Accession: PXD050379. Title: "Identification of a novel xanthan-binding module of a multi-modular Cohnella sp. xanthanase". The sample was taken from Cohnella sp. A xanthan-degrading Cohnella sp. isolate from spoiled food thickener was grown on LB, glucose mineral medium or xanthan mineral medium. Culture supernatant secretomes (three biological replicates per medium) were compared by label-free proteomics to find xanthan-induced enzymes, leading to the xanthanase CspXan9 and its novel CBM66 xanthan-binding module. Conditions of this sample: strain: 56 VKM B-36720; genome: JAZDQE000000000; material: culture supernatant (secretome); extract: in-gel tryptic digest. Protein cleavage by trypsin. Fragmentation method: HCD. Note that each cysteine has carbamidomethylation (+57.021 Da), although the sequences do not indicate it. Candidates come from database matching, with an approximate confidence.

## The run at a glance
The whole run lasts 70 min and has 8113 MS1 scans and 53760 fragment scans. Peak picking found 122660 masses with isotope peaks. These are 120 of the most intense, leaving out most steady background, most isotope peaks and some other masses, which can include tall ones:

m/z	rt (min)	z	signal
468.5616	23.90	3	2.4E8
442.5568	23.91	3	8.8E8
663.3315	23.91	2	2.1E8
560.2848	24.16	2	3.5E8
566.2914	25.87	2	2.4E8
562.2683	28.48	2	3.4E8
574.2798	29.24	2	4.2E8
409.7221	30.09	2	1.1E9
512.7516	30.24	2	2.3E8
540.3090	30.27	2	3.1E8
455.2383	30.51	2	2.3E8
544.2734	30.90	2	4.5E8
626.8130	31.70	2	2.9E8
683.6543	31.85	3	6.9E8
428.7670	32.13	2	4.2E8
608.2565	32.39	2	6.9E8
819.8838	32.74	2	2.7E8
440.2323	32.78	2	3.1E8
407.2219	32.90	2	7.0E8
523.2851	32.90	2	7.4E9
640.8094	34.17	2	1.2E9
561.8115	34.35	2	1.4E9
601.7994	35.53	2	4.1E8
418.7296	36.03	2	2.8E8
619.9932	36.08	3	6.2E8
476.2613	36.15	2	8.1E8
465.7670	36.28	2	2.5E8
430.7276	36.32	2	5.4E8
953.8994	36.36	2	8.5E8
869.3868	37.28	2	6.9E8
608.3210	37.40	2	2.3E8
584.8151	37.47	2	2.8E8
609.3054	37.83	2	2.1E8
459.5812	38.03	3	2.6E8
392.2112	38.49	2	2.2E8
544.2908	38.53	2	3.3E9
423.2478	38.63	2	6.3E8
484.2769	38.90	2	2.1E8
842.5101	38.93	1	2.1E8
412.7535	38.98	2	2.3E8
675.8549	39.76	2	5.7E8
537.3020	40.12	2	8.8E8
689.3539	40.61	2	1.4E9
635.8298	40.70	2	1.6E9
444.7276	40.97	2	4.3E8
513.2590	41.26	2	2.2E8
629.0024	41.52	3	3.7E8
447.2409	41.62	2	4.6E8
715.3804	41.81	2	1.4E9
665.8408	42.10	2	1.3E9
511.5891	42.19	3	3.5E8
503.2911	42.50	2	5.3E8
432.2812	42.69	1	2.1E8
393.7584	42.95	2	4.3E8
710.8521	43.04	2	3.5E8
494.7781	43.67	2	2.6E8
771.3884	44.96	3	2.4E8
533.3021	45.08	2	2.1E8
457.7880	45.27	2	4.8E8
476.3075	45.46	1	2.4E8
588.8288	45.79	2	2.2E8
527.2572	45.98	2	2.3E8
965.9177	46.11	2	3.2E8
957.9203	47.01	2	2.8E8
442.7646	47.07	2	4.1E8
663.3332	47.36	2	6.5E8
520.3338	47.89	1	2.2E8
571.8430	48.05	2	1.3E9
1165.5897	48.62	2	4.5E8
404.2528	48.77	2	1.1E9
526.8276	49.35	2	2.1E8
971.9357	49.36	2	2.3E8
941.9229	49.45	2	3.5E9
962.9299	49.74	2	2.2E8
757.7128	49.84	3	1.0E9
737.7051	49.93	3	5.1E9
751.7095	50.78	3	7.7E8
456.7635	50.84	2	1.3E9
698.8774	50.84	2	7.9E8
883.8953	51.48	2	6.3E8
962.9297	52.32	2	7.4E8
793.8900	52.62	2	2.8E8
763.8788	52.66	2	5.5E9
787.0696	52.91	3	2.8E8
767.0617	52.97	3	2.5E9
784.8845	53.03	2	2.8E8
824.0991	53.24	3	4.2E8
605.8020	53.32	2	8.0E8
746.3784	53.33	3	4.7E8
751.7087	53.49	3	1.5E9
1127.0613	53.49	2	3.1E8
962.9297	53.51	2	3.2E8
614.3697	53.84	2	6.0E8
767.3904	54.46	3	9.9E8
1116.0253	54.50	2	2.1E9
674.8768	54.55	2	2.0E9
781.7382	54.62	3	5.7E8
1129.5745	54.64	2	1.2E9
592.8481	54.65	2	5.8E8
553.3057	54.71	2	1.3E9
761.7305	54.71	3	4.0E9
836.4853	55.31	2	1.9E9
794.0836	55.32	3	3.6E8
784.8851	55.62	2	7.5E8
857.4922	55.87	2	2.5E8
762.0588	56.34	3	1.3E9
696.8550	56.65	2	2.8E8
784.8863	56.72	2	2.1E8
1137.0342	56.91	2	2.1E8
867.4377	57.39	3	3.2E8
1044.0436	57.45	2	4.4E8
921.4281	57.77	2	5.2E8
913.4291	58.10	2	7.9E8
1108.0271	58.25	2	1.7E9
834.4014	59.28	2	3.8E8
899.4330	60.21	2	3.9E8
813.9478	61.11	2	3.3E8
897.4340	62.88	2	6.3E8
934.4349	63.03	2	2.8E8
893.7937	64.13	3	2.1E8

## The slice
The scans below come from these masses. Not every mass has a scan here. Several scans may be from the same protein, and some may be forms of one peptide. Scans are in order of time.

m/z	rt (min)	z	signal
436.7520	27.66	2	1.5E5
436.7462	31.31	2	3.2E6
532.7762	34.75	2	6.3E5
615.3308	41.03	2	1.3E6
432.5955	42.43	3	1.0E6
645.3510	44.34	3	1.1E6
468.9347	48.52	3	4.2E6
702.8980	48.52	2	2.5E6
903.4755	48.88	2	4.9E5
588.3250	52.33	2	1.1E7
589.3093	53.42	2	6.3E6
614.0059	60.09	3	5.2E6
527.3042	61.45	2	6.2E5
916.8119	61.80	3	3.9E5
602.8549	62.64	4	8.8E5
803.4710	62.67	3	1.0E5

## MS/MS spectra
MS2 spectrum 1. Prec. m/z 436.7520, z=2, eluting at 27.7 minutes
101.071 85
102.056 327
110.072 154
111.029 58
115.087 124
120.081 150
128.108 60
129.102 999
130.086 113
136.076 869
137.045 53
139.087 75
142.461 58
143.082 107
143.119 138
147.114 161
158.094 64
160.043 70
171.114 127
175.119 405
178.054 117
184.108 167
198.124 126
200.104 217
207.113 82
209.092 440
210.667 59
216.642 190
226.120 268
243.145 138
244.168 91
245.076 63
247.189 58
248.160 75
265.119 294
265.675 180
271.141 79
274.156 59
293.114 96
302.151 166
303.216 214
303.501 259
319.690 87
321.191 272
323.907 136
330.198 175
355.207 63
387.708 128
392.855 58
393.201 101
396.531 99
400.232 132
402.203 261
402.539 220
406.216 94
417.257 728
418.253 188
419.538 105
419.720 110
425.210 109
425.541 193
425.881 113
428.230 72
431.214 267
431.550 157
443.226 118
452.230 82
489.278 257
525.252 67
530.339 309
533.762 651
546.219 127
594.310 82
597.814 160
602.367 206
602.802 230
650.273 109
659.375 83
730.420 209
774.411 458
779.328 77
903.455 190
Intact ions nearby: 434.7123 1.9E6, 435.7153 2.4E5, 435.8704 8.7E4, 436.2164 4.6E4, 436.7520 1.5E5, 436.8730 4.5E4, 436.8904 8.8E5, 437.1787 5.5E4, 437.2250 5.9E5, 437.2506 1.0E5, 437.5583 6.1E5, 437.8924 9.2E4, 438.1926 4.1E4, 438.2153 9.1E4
What each peak is:
y1	175.119
y5	489.278
b3	200.104
y8	730.420
y6	602.367
y4-H2O	400.232
a2	115.087
b2	143.082
b4	271.141
y1-NH3	158.094
First choice: AAGALAATAR
Certainty: 0.90
Protein: Glycoside hydrolase family 9 protein (KB449_19600, A0ABT6TK39, Cohnella hashimotonis)
Probable co-eluting peptide: NKYEDEINKR (3+, m/z 436.89): b2 243.145, y2 303.216, y3 417.257, y4 530.339, y6 774.411, b6 779.328, y7 903.455

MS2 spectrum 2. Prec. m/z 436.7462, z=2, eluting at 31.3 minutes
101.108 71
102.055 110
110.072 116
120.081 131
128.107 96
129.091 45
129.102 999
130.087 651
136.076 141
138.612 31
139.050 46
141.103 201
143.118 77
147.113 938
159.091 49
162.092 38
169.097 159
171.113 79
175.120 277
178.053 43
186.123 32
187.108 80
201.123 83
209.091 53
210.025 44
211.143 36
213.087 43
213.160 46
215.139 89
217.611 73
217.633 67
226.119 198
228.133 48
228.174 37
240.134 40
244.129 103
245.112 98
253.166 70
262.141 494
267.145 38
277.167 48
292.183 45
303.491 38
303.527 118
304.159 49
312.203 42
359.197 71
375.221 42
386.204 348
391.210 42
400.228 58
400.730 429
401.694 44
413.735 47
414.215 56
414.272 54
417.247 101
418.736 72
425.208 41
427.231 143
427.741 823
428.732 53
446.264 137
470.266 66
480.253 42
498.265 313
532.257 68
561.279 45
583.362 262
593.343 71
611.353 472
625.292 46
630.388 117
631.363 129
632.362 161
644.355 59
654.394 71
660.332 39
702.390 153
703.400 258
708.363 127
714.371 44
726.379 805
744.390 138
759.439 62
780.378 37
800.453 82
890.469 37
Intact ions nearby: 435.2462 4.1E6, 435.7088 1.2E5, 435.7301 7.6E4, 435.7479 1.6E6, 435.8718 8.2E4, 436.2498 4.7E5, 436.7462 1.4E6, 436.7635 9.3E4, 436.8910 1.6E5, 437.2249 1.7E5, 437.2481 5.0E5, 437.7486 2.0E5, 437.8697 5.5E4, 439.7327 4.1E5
What each peak is:
y1-H2O	129.102
y1	147.113
p-H2O++	427.741
b8	726.379
y1-NH3	130.087
y2	262.141
b7	611.353
a7	583.362
b5	427.231
y4	446.264
b8-H2O	708.363
y2-H2O	244.129
y2-NH3	245.112
b2	171.113
a2	143.118
immonium K	101.108
b7-H2O	593.343
b3	228.133
First choice: VAGQAIADK
Certainty: 0.30
Protein: Extracellular solute-binding protein (KB449_18670, A0ABT6TME3, Cohnella hashimotonis), if the peptide is right

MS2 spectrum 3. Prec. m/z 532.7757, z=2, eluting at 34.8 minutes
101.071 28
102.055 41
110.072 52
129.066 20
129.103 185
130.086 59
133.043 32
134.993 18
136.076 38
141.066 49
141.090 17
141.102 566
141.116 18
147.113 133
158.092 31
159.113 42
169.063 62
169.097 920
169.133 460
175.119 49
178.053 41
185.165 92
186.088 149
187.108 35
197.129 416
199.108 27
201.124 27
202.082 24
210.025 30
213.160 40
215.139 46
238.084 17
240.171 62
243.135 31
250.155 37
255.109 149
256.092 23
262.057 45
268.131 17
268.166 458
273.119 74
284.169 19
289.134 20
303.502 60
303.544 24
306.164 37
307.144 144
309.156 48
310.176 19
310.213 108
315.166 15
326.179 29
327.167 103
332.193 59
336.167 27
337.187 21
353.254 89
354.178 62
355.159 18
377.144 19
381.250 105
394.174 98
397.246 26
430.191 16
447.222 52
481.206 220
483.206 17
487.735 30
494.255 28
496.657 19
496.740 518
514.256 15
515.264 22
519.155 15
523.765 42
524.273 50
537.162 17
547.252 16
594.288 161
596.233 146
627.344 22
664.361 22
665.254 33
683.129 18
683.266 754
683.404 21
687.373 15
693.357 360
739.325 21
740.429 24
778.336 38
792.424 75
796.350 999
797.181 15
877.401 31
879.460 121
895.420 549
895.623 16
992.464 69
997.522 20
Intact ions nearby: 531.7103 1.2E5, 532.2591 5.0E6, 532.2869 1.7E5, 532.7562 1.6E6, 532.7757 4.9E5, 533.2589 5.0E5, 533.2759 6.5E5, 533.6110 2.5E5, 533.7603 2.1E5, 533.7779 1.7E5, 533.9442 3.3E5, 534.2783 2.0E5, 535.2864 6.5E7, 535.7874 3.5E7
What each peak is:
y6	693.357
y1-H2O	129.103
y5	594.288
b2	186.088
b3-H2O	255.109
y1	147.113
y8	879.460
y7	792.424
b3	273.119
b2-NH3	169.063
b4-H2O	354.178
y3	332.193
y1-NH3	130.086
y4	447.222
p-H2O++	523.765
a2	158.092
y2-NH3	201.124
b3-NH3	256.092
y5-NH3++	289.134
b4-NH3	355.159
y4-NH3	430.191
y3-NH3	315.166
First choice: ANSVVFDNAK
Certainty: 0.99
Protein: SDR family oxidoreductase (KB449_33415, A0ABT6TSR4, Cohnella hashimotonis)

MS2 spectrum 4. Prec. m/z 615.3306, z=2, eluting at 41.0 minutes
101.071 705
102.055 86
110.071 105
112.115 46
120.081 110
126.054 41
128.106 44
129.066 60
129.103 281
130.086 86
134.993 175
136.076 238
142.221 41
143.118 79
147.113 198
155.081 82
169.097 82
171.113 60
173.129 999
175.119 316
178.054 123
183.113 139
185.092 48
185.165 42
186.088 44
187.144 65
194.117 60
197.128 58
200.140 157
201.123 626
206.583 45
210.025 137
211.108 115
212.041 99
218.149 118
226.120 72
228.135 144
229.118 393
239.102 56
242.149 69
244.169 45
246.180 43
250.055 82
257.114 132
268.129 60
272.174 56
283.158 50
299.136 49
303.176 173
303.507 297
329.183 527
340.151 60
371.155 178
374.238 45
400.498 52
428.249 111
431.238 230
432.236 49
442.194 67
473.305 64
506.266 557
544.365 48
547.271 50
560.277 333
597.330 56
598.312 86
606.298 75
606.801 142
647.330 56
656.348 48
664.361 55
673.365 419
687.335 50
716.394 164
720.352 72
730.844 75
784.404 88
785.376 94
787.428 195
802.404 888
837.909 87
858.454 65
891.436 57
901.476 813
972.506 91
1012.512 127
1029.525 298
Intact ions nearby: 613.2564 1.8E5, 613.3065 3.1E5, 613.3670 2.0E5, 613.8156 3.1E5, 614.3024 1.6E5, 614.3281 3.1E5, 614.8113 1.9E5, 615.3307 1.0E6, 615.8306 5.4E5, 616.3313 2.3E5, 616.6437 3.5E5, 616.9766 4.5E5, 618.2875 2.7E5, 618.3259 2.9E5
What each peak is:
a2	173.129
y6	802.404
y7	901.476
immonium Q	101.071
b2	201.123
y8-H2O++	506.266
b3	329.183
y5	673.365
int(VE)	229.118
y4	560.277
y1	175.119
y8	1029.525
y3	431.238
y2	303.176
int(QV-CO)	200.140
int(QV)	228.135
b2-H2O	183.113
y8-NH3	1012.512
int(VE-H2O)	211.108
b4	428.249
y6-NH3	785.376
y6-H2O	784.404
immonium E	102.055
int(LQ)	242.149
y5-NH3	656.348
First choice: SLQVELEQQR
Certainty: 0.99
Protein: Anti-sigma F factor antagonist (spoIIAA, A0ABT6TF16, Cohnella hashimotonis)

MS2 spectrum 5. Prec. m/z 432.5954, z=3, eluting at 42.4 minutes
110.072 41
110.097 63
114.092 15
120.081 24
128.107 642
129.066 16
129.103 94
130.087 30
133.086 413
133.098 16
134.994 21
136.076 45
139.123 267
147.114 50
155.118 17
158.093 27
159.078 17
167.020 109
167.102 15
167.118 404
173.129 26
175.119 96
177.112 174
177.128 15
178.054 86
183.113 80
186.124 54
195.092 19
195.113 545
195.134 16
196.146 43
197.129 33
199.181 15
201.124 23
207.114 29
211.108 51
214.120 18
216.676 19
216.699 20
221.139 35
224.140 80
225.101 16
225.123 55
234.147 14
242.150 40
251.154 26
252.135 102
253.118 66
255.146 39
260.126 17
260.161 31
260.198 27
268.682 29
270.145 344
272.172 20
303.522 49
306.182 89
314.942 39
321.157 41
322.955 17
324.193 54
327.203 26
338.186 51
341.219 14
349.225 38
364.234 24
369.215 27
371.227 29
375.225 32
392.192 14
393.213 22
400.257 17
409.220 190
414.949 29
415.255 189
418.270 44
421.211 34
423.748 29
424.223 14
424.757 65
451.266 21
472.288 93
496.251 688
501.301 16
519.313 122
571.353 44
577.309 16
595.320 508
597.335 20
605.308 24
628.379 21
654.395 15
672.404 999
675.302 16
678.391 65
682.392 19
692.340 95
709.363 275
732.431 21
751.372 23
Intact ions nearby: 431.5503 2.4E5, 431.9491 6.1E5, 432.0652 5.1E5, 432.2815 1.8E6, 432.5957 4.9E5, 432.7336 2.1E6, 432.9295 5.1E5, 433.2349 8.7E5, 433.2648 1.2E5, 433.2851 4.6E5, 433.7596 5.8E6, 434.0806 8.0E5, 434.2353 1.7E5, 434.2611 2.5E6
What each peak is:
y5	519.313
y1-H2O	129.103
b7	678.391
y1	147.114
y4	418.270
immonium H	110.072
y5++	260.161
y1-NH3	130.087
y2	260.198
y5-H2O++	251.154
b3	364.234
y4-NH3++	201.124
y8	732.431
b4	451.266
y4-H2O	400.257
y5-H2O	501.301
a2	199.181
First choice: LLHSIGGVTGTLK
Certainty: 0.90
Protein: Methyl-accepting chemotaxis protein (KB449_04490, A0ABT6TBR0, Cohnella hashimotonis)

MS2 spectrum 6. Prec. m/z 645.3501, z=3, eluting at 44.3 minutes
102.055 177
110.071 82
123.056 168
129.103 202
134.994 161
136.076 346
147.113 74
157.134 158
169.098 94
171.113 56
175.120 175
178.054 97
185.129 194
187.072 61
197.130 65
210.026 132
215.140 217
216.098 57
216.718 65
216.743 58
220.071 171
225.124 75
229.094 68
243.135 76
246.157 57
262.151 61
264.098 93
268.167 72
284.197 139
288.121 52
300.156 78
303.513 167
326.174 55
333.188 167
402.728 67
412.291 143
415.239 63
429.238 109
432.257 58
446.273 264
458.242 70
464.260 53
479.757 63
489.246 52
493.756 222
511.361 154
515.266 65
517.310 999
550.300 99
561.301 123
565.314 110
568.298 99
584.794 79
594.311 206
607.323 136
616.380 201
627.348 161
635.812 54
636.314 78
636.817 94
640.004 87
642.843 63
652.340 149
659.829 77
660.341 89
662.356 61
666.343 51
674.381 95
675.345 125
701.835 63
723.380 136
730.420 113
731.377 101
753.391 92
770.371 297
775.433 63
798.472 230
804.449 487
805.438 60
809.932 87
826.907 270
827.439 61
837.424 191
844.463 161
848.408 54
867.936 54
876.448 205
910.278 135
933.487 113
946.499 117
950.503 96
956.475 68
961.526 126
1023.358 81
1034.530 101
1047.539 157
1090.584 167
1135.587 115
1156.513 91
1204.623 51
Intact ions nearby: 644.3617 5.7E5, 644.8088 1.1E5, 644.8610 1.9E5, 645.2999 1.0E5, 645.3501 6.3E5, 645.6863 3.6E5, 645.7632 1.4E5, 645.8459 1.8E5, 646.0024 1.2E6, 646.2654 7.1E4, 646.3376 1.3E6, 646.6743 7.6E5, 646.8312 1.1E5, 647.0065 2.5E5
What each peak is:
y5	517.310
immonium Y	136.076
y4	446.273
b8	798.472
y6	616.380
immonium E	102.055
y1	175.120
b10	1090.584
y3	333.188
y8	844.463
b5	511.361
b4	412.291
b9	961.526
y7	730.420
b12++	659.829
y9-NH3	956.475
y8-NH3	827.439
y2	246.157
int(TAD)	288.121
b11	1204.623
First choice: KALVVTADYENNVALSAR
Certainty: 0.99
Protein: Large ribosomal subunit protein uL4 (rplD, A0ABT6T980, Cohnella hashimotonis)
Probable co-eluting peptide: ALVLHADHELNASTFAAR (3+, m/z 646.01): b2 185.129, b3 284.197, y4 464.260, y5 565.314, y6 652.340, y7 723.380, y8 837.424, y9 950.503

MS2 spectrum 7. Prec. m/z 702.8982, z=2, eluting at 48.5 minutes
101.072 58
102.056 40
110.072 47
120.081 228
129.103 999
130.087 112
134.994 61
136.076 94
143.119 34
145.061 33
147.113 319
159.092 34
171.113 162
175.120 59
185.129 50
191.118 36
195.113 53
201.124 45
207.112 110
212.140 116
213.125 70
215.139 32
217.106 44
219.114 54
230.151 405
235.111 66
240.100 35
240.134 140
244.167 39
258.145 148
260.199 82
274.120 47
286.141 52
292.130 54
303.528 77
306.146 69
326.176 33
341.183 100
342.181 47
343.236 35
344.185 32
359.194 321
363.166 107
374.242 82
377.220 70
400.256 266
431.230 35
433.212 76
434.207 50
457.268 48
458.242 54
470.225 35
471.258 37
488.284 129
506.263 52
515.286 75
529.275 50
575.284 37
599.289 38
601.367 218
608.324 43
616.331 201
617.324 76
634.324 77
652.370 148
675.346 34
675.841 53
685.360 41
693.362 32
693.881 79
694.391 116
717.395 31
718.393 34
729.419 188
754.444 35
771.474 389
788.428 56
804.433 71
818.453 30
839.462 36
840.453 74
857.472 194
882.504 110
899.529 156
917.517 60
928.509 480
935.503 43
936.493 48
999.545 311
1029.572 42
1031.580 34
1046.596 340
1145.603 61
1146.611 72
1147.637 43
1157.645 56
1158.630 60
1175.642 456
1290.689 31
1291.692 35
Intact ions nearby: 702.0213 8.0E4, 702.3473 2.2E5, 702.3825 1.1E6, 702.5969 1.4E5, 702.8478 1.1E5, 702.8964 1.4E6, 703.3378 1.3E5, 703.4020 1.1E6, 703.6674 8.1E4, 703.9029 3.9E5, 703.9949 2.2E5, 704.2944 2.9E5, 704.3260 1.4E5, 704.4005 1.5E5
What each peak is:
y1-H2O	129.103
y10	1175.642
b2	230.151
y7	771.474
y9	1046.596
b3	359.194
y1	147.113
immonium F	120.081
y5	601.367
y8	899.529
y11++	652.370
y4	488.284
b2-H2O	212.140
p-NH3++	694.391
y1-NH3	130.087
y8-NH3	882.504
b3-H2O	341.183
y2	260.199
y3	374.242
p-H2O++	693.881
b5	634.324
y9-NH3++	515.286
b10 M+1	1146.611
b7	804.433
b2-NH3	213.125
b10	1145.603
y10-NH3	1158.630
b8	917.517
immonium Q	101.072
y10-H2O	1157.645
b4	506.263
y9-NH3	1029.572
immonium E	102.056
y4-NH3	471.258
y7-NH3	754.444
First choice: TKEFQGILNNLK
Certainty: 0.99
Protein: Large ribosomal subunit protein uL4 (rplD, A0ABT6T980, Cohnella hashimotonis)
Probable co-eluting peptide: LGSFAAQITDGPVK (2+, m/z 702.38): b2 171.113, b3 258.145, y3 343.236, y4 400.256, y6 616.331, b7 675.346, y7 729.419, b8 788.428, y8 857.472, y9 928.509, y10 999.545

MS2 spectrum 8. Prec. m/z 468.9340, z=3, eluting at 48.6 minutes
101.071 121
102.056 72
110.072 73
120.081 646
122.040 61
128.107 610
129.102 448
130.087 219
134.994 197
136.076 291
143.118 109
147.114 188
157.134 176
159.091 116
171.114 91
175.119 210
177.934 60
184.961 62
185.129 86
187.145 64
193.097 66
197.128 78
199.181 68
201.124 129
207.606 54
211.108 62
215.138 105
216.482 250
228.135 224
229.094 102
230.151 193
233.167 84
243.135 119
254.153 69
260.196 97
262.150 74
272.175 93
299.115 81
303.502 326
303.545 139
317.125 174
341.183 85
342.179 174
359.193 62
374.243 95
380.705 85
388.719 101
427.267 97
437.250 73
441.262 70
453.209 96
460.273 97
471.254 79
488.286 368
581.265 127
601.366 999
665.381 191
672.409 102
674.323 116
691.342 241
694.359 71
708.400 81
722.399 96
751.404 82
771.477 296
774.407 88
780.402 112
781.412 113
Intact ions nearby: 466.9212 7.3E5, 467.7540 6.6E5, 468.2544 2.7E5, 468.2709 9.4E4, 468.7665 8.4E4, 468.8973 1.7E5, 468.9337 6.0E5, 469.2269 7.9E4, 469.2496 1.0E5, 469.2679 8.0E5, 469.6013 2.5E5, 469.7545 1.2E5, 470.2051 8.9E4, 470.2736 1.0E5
The same neutral mass as scan 7, at another charge and at about the same time. Recurring here: scan 7's b2, b3, y1, y2, y3, y4, y5 and y7.
What each peak is:
y5	601.366
immonium F	120.081
y1-H2O	129.102
y4	488.286
y7	771.477
b6	691.342
y1-NH3	130.087
b2	230.151
y1	147.114
int(LNN)	342.179
immonium Q	101.071
b6-NH3	674.323
y2	260.196
y3	374.243
b3-H2O	341.183
y4-NH3	471.254
immonium E	102.056
b3	359.193
First choice: TKEFQGILNNLK
Certainty: 0.99
Protein: Large ribosomal subunit protein uL4 (rplD, A0ABT6T980, Cohnella hashimotonis)

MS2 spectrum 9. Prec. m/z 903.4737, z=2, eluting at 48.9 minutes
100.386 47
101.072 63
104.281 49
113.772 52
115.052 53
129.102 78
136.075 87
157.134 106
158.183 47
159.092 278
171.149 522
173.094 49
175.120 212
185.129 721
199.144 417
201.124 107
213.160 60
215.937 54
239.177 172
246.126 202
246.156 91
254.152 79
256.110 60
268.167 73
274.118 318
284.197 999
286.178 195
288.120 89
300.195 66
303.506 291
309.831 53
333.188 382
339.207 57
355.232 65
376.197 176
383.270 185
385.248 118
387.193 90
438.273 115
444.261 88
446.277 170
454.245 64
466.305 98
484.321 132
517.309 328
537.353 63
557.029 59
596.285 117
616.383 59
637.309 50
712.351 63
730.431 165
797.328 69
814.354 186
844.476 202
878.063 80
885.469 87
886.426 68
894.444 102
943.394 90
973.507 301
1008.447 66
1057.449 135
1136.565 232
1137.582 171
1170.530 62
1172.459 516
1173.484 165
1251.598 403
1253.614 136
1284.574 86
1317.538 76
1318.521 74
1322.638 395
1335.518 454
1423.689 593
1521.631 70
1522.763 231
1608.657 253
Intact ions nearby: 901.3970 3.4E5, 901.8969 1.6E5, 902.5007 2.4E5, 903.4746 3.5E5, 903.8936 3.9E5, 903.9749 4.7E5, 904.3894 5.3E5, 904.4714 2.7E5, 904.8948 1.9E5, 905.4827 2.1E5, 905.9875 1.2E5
Compared with scan 6, this peptide measures about 128.10 Da lighter. The peaks in common include scan 6's y1, y2, y3, y4, y5, y6, y7 and y8. Moved by the same mass: that scan's b4 to 284.197 (b3 here), b5 to 383.270 (b4 here).
What each peak is:
b3	284.197
b2	185.129
y13	1423.689
int(VV-CO)	171.149
int(VV)	199.144
y11	1251.598
y12	1322.638
y3	333.188
y5	517.309
y9	973.507
y10	1136.565
y14	1522.763
y1	175.120
y8	844.476
b4	383.270
y4	446.277
y7	730.431
b5	484.321
int(VT)	201.124
a2	157.134
b5-H2O	466.305
y2	246.156
int(VTAD)	387.193
int(TAD)	288.120
immonium Y	136.075
int(VVT)	300.195
b6-H2O	537.353
y13++	712.351
int(LV)	213.160
y6	616.383
int(TA)	173.094
First choice: ALVVTADYENNVALSAR
Certainty: 0.99
Protein: Large ribosomal subunit protein uL4 (rplD, A0ABT6T980, Cohnella hashimotonis)

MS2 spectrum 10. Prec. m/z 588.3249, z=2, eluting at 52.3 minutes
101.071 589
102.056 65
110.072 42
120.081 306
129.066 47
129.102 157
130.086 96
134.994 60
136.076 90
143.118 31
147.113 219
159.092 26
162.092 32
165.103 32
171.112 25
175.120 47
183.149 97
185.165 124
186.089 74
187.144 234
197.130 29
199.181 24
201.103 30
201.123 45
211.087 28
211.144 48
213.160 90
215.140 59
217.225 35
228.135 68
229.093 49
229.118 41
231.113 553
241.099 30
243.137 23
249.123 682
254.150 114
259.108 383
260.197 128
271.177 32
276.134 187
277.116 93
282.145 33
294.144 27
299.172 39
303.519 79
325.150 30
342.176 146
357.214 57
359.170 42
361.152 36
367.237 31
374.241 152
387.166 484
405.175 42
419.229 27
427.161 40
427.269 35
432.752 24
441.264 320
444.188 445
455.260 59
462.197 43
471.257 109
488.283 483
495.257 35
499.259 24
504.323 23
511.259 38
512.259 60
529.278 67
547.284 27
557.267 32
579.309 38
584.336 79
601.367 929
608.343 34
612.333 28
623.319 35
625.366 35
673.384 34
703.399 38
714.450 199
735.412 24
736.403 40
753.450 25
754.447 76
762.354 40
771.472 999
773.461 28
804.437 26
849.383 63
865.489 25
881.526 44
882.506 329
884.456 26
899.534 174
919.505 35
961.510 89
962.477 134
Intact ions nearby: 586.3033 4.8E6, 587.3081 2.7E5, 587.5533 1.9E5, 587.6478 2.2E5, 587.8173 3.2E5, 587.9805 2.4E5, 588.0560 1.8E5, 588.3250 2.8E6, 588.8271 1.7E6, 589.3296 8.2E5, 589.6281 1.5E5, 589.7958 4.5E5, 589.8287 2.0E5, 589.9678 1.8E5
Compared with scan 8, the neutral mass is about 229.14 Da lighter. The peaks in common include scan 8's y1, y2, y3, y4, y5 and y7. Moved by the same mass: that scan's b6 to 462.197 (b4 here).
What each peak is:
y7	771.472
y5	601.367
a2	249.123
immonium Q	101.071
b3-H2O	387.166
y4	488.283
b4-H2O	444.188
b2-H2O	259.108
y8-NH3	882.506
immonium F	120.081
y1	147.113
y6	714.450
int(FQ)	276.134
y8	899.534
y1-H2O	129.102
y3	374.241
int(LNN)	342.176
y2	260.197
y4-NH3	471.257
y1-NH3	130.086
b2	277.116
y5-NH3	584.336
y7-NH3	754.447
int(QG)	186.089
int(LN)	228.135
a1	102.056
int(ILNN)	455.260
y3-NH3	357.214
int(NN)	229.093
b4	462.197
b3	405.175
int(QGI)	299.172
b5-H2O	557.267
int(GI-CO)	143.118
int(GI)	171.112
First choice: EFQGILNNLK
Certainty: 0.99
Protein: Large ribosomal subunit protein uL4 (rplD, A0ABT6T980, Cohnella hashimotonis)

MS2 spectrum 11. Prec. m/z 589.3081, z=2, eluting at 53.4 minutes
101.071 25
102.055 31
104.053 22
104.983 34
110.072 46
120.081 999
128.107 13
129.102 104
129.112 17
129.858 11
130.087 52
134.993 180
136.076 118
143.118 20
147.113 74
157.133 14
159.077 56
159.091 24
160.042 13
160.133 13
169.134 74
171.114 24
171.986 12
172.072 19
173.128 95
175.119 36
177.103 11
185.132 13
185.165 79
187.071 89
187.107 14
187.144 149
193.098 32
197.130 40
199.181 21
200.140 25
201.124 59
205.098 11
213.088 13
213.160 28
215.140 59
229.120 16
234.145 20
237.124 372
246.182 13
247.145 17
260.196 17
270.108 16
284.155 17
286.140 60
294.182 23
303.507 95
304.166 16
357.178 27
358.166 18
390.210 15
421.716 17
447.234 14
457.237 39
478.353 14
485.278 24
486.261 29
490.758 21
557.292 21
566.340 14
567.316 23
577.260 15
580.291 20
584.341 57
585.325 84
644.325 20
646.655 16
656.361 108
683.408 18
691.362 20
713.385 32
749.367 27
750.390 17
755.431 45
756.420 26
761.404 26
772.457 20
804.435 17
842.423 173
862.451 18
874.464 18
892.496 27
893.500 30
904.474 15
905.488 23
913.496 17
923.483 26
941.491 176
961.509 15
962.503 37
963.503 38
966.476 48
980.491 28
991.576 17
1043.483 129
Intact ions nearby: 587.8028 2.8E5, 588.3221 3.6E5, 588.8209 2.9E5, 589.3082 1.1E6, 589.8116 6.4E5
What each peak is:
immonium F	120.081
y2	237.124
b9	941.491
b8	842.423
b2	187.071
b3	286.140
int(VE-CO)	201.124
b6	584.341
a2	159.077
b7	713.385
immonium E	102.055
b4	357.178
b9-H2O	923.483
int(AK)	200.140
int(AV)	171.114
b6-NH3	567.316
int(AV-CO)	143.118
y8-H2O	874.464
int(VF)	247.145
a9	913.496
b8++	421.716
int(VE)	229.120
First choice: DAVAKVEEVFA
Certainty: 0.99
Protein: Large ribosomal subunit protein uL4 (rplD, A0ABT6T980, Cohnella hashimotonis)

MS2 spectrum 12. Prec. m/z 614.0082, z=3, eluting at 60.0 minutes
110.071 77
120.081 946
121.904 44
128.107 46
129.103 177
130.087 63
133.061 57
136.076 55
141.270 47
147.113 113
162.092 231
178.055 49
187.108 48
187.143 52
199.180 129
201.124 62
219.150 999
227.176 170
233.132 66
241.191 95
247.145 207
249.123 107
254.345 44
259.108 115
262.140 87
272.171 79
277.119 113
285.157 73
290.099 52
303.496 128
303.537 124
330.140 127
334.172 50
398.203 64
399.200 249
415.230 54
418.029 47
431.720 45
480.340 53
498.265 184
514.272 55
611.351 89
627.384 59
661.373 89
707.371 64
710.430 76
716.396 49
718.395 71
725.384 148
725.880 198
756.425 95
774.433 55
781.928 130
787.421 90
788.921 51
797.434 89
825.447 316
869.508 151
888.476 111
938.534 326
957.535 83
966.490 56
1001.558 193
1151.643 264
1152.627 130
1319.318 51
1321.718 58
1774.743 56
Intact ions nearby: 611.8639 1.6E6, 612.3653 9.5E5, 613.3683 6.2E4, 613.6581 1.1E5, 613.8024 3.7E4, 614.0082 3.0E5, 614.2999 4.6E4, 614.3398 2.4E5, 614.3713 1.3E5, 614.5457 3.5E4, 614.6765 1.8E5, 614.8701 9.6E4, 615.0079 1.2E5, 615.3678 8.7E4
What each peak is:
a2	219.150
immonium F	120.081
y8	938.534
y7	825.447
y10	1151.643
y3	399.200
b2	247.145
y4	498.265
y1-H2O	129.103
int(SANG)	330.140
y1	147.113
y12++	661.373
y15++	797.434
y5	611.351
y2	262.140
immonium H	110.071
y6	710.430
int(NGI)	285.157
y13++	718.395
y1-NH3	130.087
y15-NH3++	788.921
b3	334.172
int(VS)	187.108
First choice: FVSANGINVLDVLVHDK
Certainty: 0.99
Protein: Large ribosomal subunit protein uL4 (rplD, A0ABT6T980, Cohnella hashimotonis)

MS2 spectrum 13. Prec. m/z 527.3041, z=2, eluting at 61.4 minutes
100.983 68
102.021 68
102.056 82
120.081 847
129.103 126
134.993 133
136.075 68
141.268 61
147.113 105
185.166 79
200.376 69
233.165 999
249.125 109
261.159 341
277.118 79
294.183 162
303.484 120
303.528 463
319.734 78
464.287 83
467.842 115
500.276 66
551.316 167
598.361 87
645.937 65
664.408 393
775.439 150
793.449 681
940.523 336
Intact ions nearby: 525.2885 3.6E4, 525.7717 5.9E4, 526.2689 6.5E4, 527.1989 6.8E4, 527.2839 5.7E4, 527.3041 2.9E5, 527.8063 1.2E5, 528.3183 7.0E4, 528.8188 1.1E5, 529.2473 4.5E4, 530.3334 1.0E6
What each peak is:
a2	233.165
immonium F	120.081
y7	793.449
y6	664.408
b2	261.159
y8	940.523
y5	551.316
y2	294.183
y7-H2O	775.439
y1-H2O	129.103
int(FE-CO)	249.125
y1	147.113
y4	464.287
immonium E	102.056
int(FE)	277.118
First choice: LFELSGLFK
Certainty: 0.99
Protein: Anti-sigma F factor antagonist (spoIIAA, A0ABT6TF16, Cohnella hashimotonis)

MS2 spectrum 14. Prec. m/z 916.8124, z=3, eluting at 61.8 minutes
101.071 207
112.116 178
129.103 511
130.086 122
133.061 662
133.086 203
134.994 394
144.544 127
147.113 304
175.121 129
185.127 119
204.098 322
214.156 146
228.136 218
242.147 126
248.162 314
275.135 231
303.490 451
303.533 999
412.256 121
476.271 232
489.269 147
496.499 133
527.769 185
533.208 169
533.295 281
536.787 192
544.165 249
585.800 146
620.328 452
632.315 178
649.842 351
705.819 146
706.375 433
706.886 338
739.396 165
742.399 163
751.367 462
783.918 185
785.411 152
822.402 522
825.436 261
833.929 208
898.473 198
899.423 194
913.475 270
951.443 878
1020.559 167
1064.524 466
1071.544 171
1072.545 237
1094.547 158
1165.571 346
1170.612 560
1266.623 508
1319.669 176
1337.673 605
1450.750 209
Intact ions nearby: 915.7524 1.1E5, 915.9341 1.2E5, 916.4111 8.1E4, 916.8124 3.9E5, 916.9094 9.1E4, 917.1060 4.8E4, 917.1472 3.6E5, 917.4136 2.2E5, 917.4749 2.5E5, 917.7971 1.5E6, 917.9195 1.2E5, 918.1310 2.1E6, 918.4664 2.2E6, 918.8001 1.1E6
What each peak is:
y9	951.443
y13	1337.673
b11	1170.612
y8	822.402
y1-H2O	129.103
y12	1266.623
y10	1064.524
y7	751.367
y6	620.328
b13++	706.375
b12++	649.842
y11	1165.571
y2	248.162
y1	147.113
y5	533.295
b8	913.475
y4	476.271
int(VQ)	228.136
y14	1450.750
b16-H2O++	833.929
immonium Q	101.071
b10-NH3++	527.769
b15-NH3++	783.918
y13-H2O	1319.669
b10	1071.544
b7	785.411
b11++	585.800
y1-NH3	130.086
int(AVQI)	412.256
int(LA)	185.127
First choice: KLADQTQQSAVQIATTLEAMSGDITK
Certainty: 0.99
Protein: Methyl-accepting chemotaxis protein (KB449_04490, A0ABT6TBR0, Cohnella hashimotonis)

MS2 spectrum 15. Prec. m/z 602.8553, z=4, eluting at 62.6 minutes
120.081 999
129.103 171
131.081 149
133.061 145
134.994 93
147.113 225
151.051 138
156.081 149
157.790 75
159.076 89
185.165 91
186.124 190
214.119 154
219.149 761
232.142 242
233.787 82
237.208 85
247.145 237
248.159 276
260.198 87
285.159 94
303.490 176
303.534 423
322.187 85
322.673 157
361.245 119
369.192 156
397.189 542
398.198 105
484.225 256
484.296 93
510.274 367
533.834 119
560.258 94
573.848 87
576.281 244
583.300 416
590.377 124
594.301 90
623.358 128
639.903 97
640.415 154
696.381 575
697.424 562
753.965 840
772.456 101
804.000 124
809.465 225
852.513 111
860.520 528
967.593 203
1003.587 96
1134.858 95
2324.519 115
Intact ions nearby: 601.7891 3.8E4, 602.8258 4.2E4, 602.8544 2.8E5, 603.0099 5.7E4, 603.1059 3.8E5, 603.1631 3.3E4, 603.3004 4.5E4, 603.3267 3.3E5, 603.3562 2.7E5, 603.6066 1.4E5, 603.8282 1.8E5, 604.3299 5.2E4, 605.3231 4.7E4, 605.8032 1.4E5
Against scan 12, this peptide measures about 568.39 Da heavier. Recurring here: that scan's b2 and y1. Moved by the same mass: that scan's y3 to 967.593 (y8 here).
What each peak is:
immonium F	120.081
y13++	753.965
a2	219.149
y12++	697.424
y15++	860.520
y2	248.159
b6	576.281
b2	247.145
y1	147.113
y8	967.593
int(NV-CO)	186.124
y1-H2O	129.103
int(NV)	214.119
int(SA-CO)	131.081
y10++	590.377
y9++	533.834
y3	361.245
y11++	639.903
y8++	484.296
int(SA)	159.076
First choice: FVSANGINVLDVLVHDKLIITK
Certainty: 0.99
Protein: Large ribosomal subunit protein uL4 (rplD, A0ABT6T980, Cohnella hashimotonis)

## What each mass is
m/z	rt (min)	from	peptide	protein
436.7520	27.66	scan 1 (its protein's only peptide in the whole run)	AAGALAATAR	Glycoside hydrolase family 9 protein (A0ABT6TK39) (rests on one peptide)
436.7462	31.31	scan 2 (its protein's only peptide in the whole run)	VAGQAIADK (only a guess)	Extracellular solute-binding protein (A0ABT6TME3), if the peptide is right (rests on one peptide)
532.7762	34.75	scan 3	ANSVVFDNAK	SDR family oxidoreductase (A0ABT6TSR4)
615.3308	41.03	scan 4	SLQVELEQQR	spoIIAA
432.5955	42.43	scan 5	LLHSIGGVTGTLK	Methyl-accepting chemotaxis protein (A0ABT6TBR0)
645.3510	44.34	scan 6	KALVVTADYENNVALSAR	rplD
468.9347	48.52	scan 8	TKEFQGILNNLK	rplD
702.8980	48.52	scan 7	TKEFQGILNNLK	rplD
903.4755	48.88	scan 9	ALVVTADYENNVALSAR	rplD
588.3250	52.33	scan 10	EFQGILNNLK	rplD
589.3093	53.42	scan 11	DAVAKVEEVFA	rplD
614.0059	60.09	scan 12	FVSANGINVLDVLVHDK	rplD
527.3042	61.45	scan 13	LFELSGLFK	spoIIAA
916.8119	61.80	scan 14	KLADQTQQSAVQIATTLEAMSGDITK	Methyl-accepting chemotaxis protein (A0ABT6TBR0)
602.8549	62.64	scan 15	FVSANGINVLDVLVHDKLIITK	rplD
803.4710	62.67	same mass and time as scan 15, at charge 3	FVSANGINVLDVLVHDKLIITK	rplD

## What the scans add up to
- Scans 4 and 13: 2 peptides of Anti-sigma F factor antagonist (spoIIAA, A0ABT6TF16, Cohnella hashimotonis). These scans cover residues 2-11 and 90-98 of its 117 residues.
- Scans 5 and 14: 2 peptides of Methyl-accepting chemotaxis protein (KB449_04490, A0ABT6TBR0, Cohnella hashimotonis). These scans cover residues 68-80 and 285-310 of its 425 residues.
- Scans 6, 7, 8, 9, 10, 11, 12 and 15: 7 peptides of Large ribosomal subunit protein uL4 (rplD, A0ABT6T980, Cohnella hashimotonis). These scans cover residues 136-147, 151-168 and 175-207 of its 207 residues.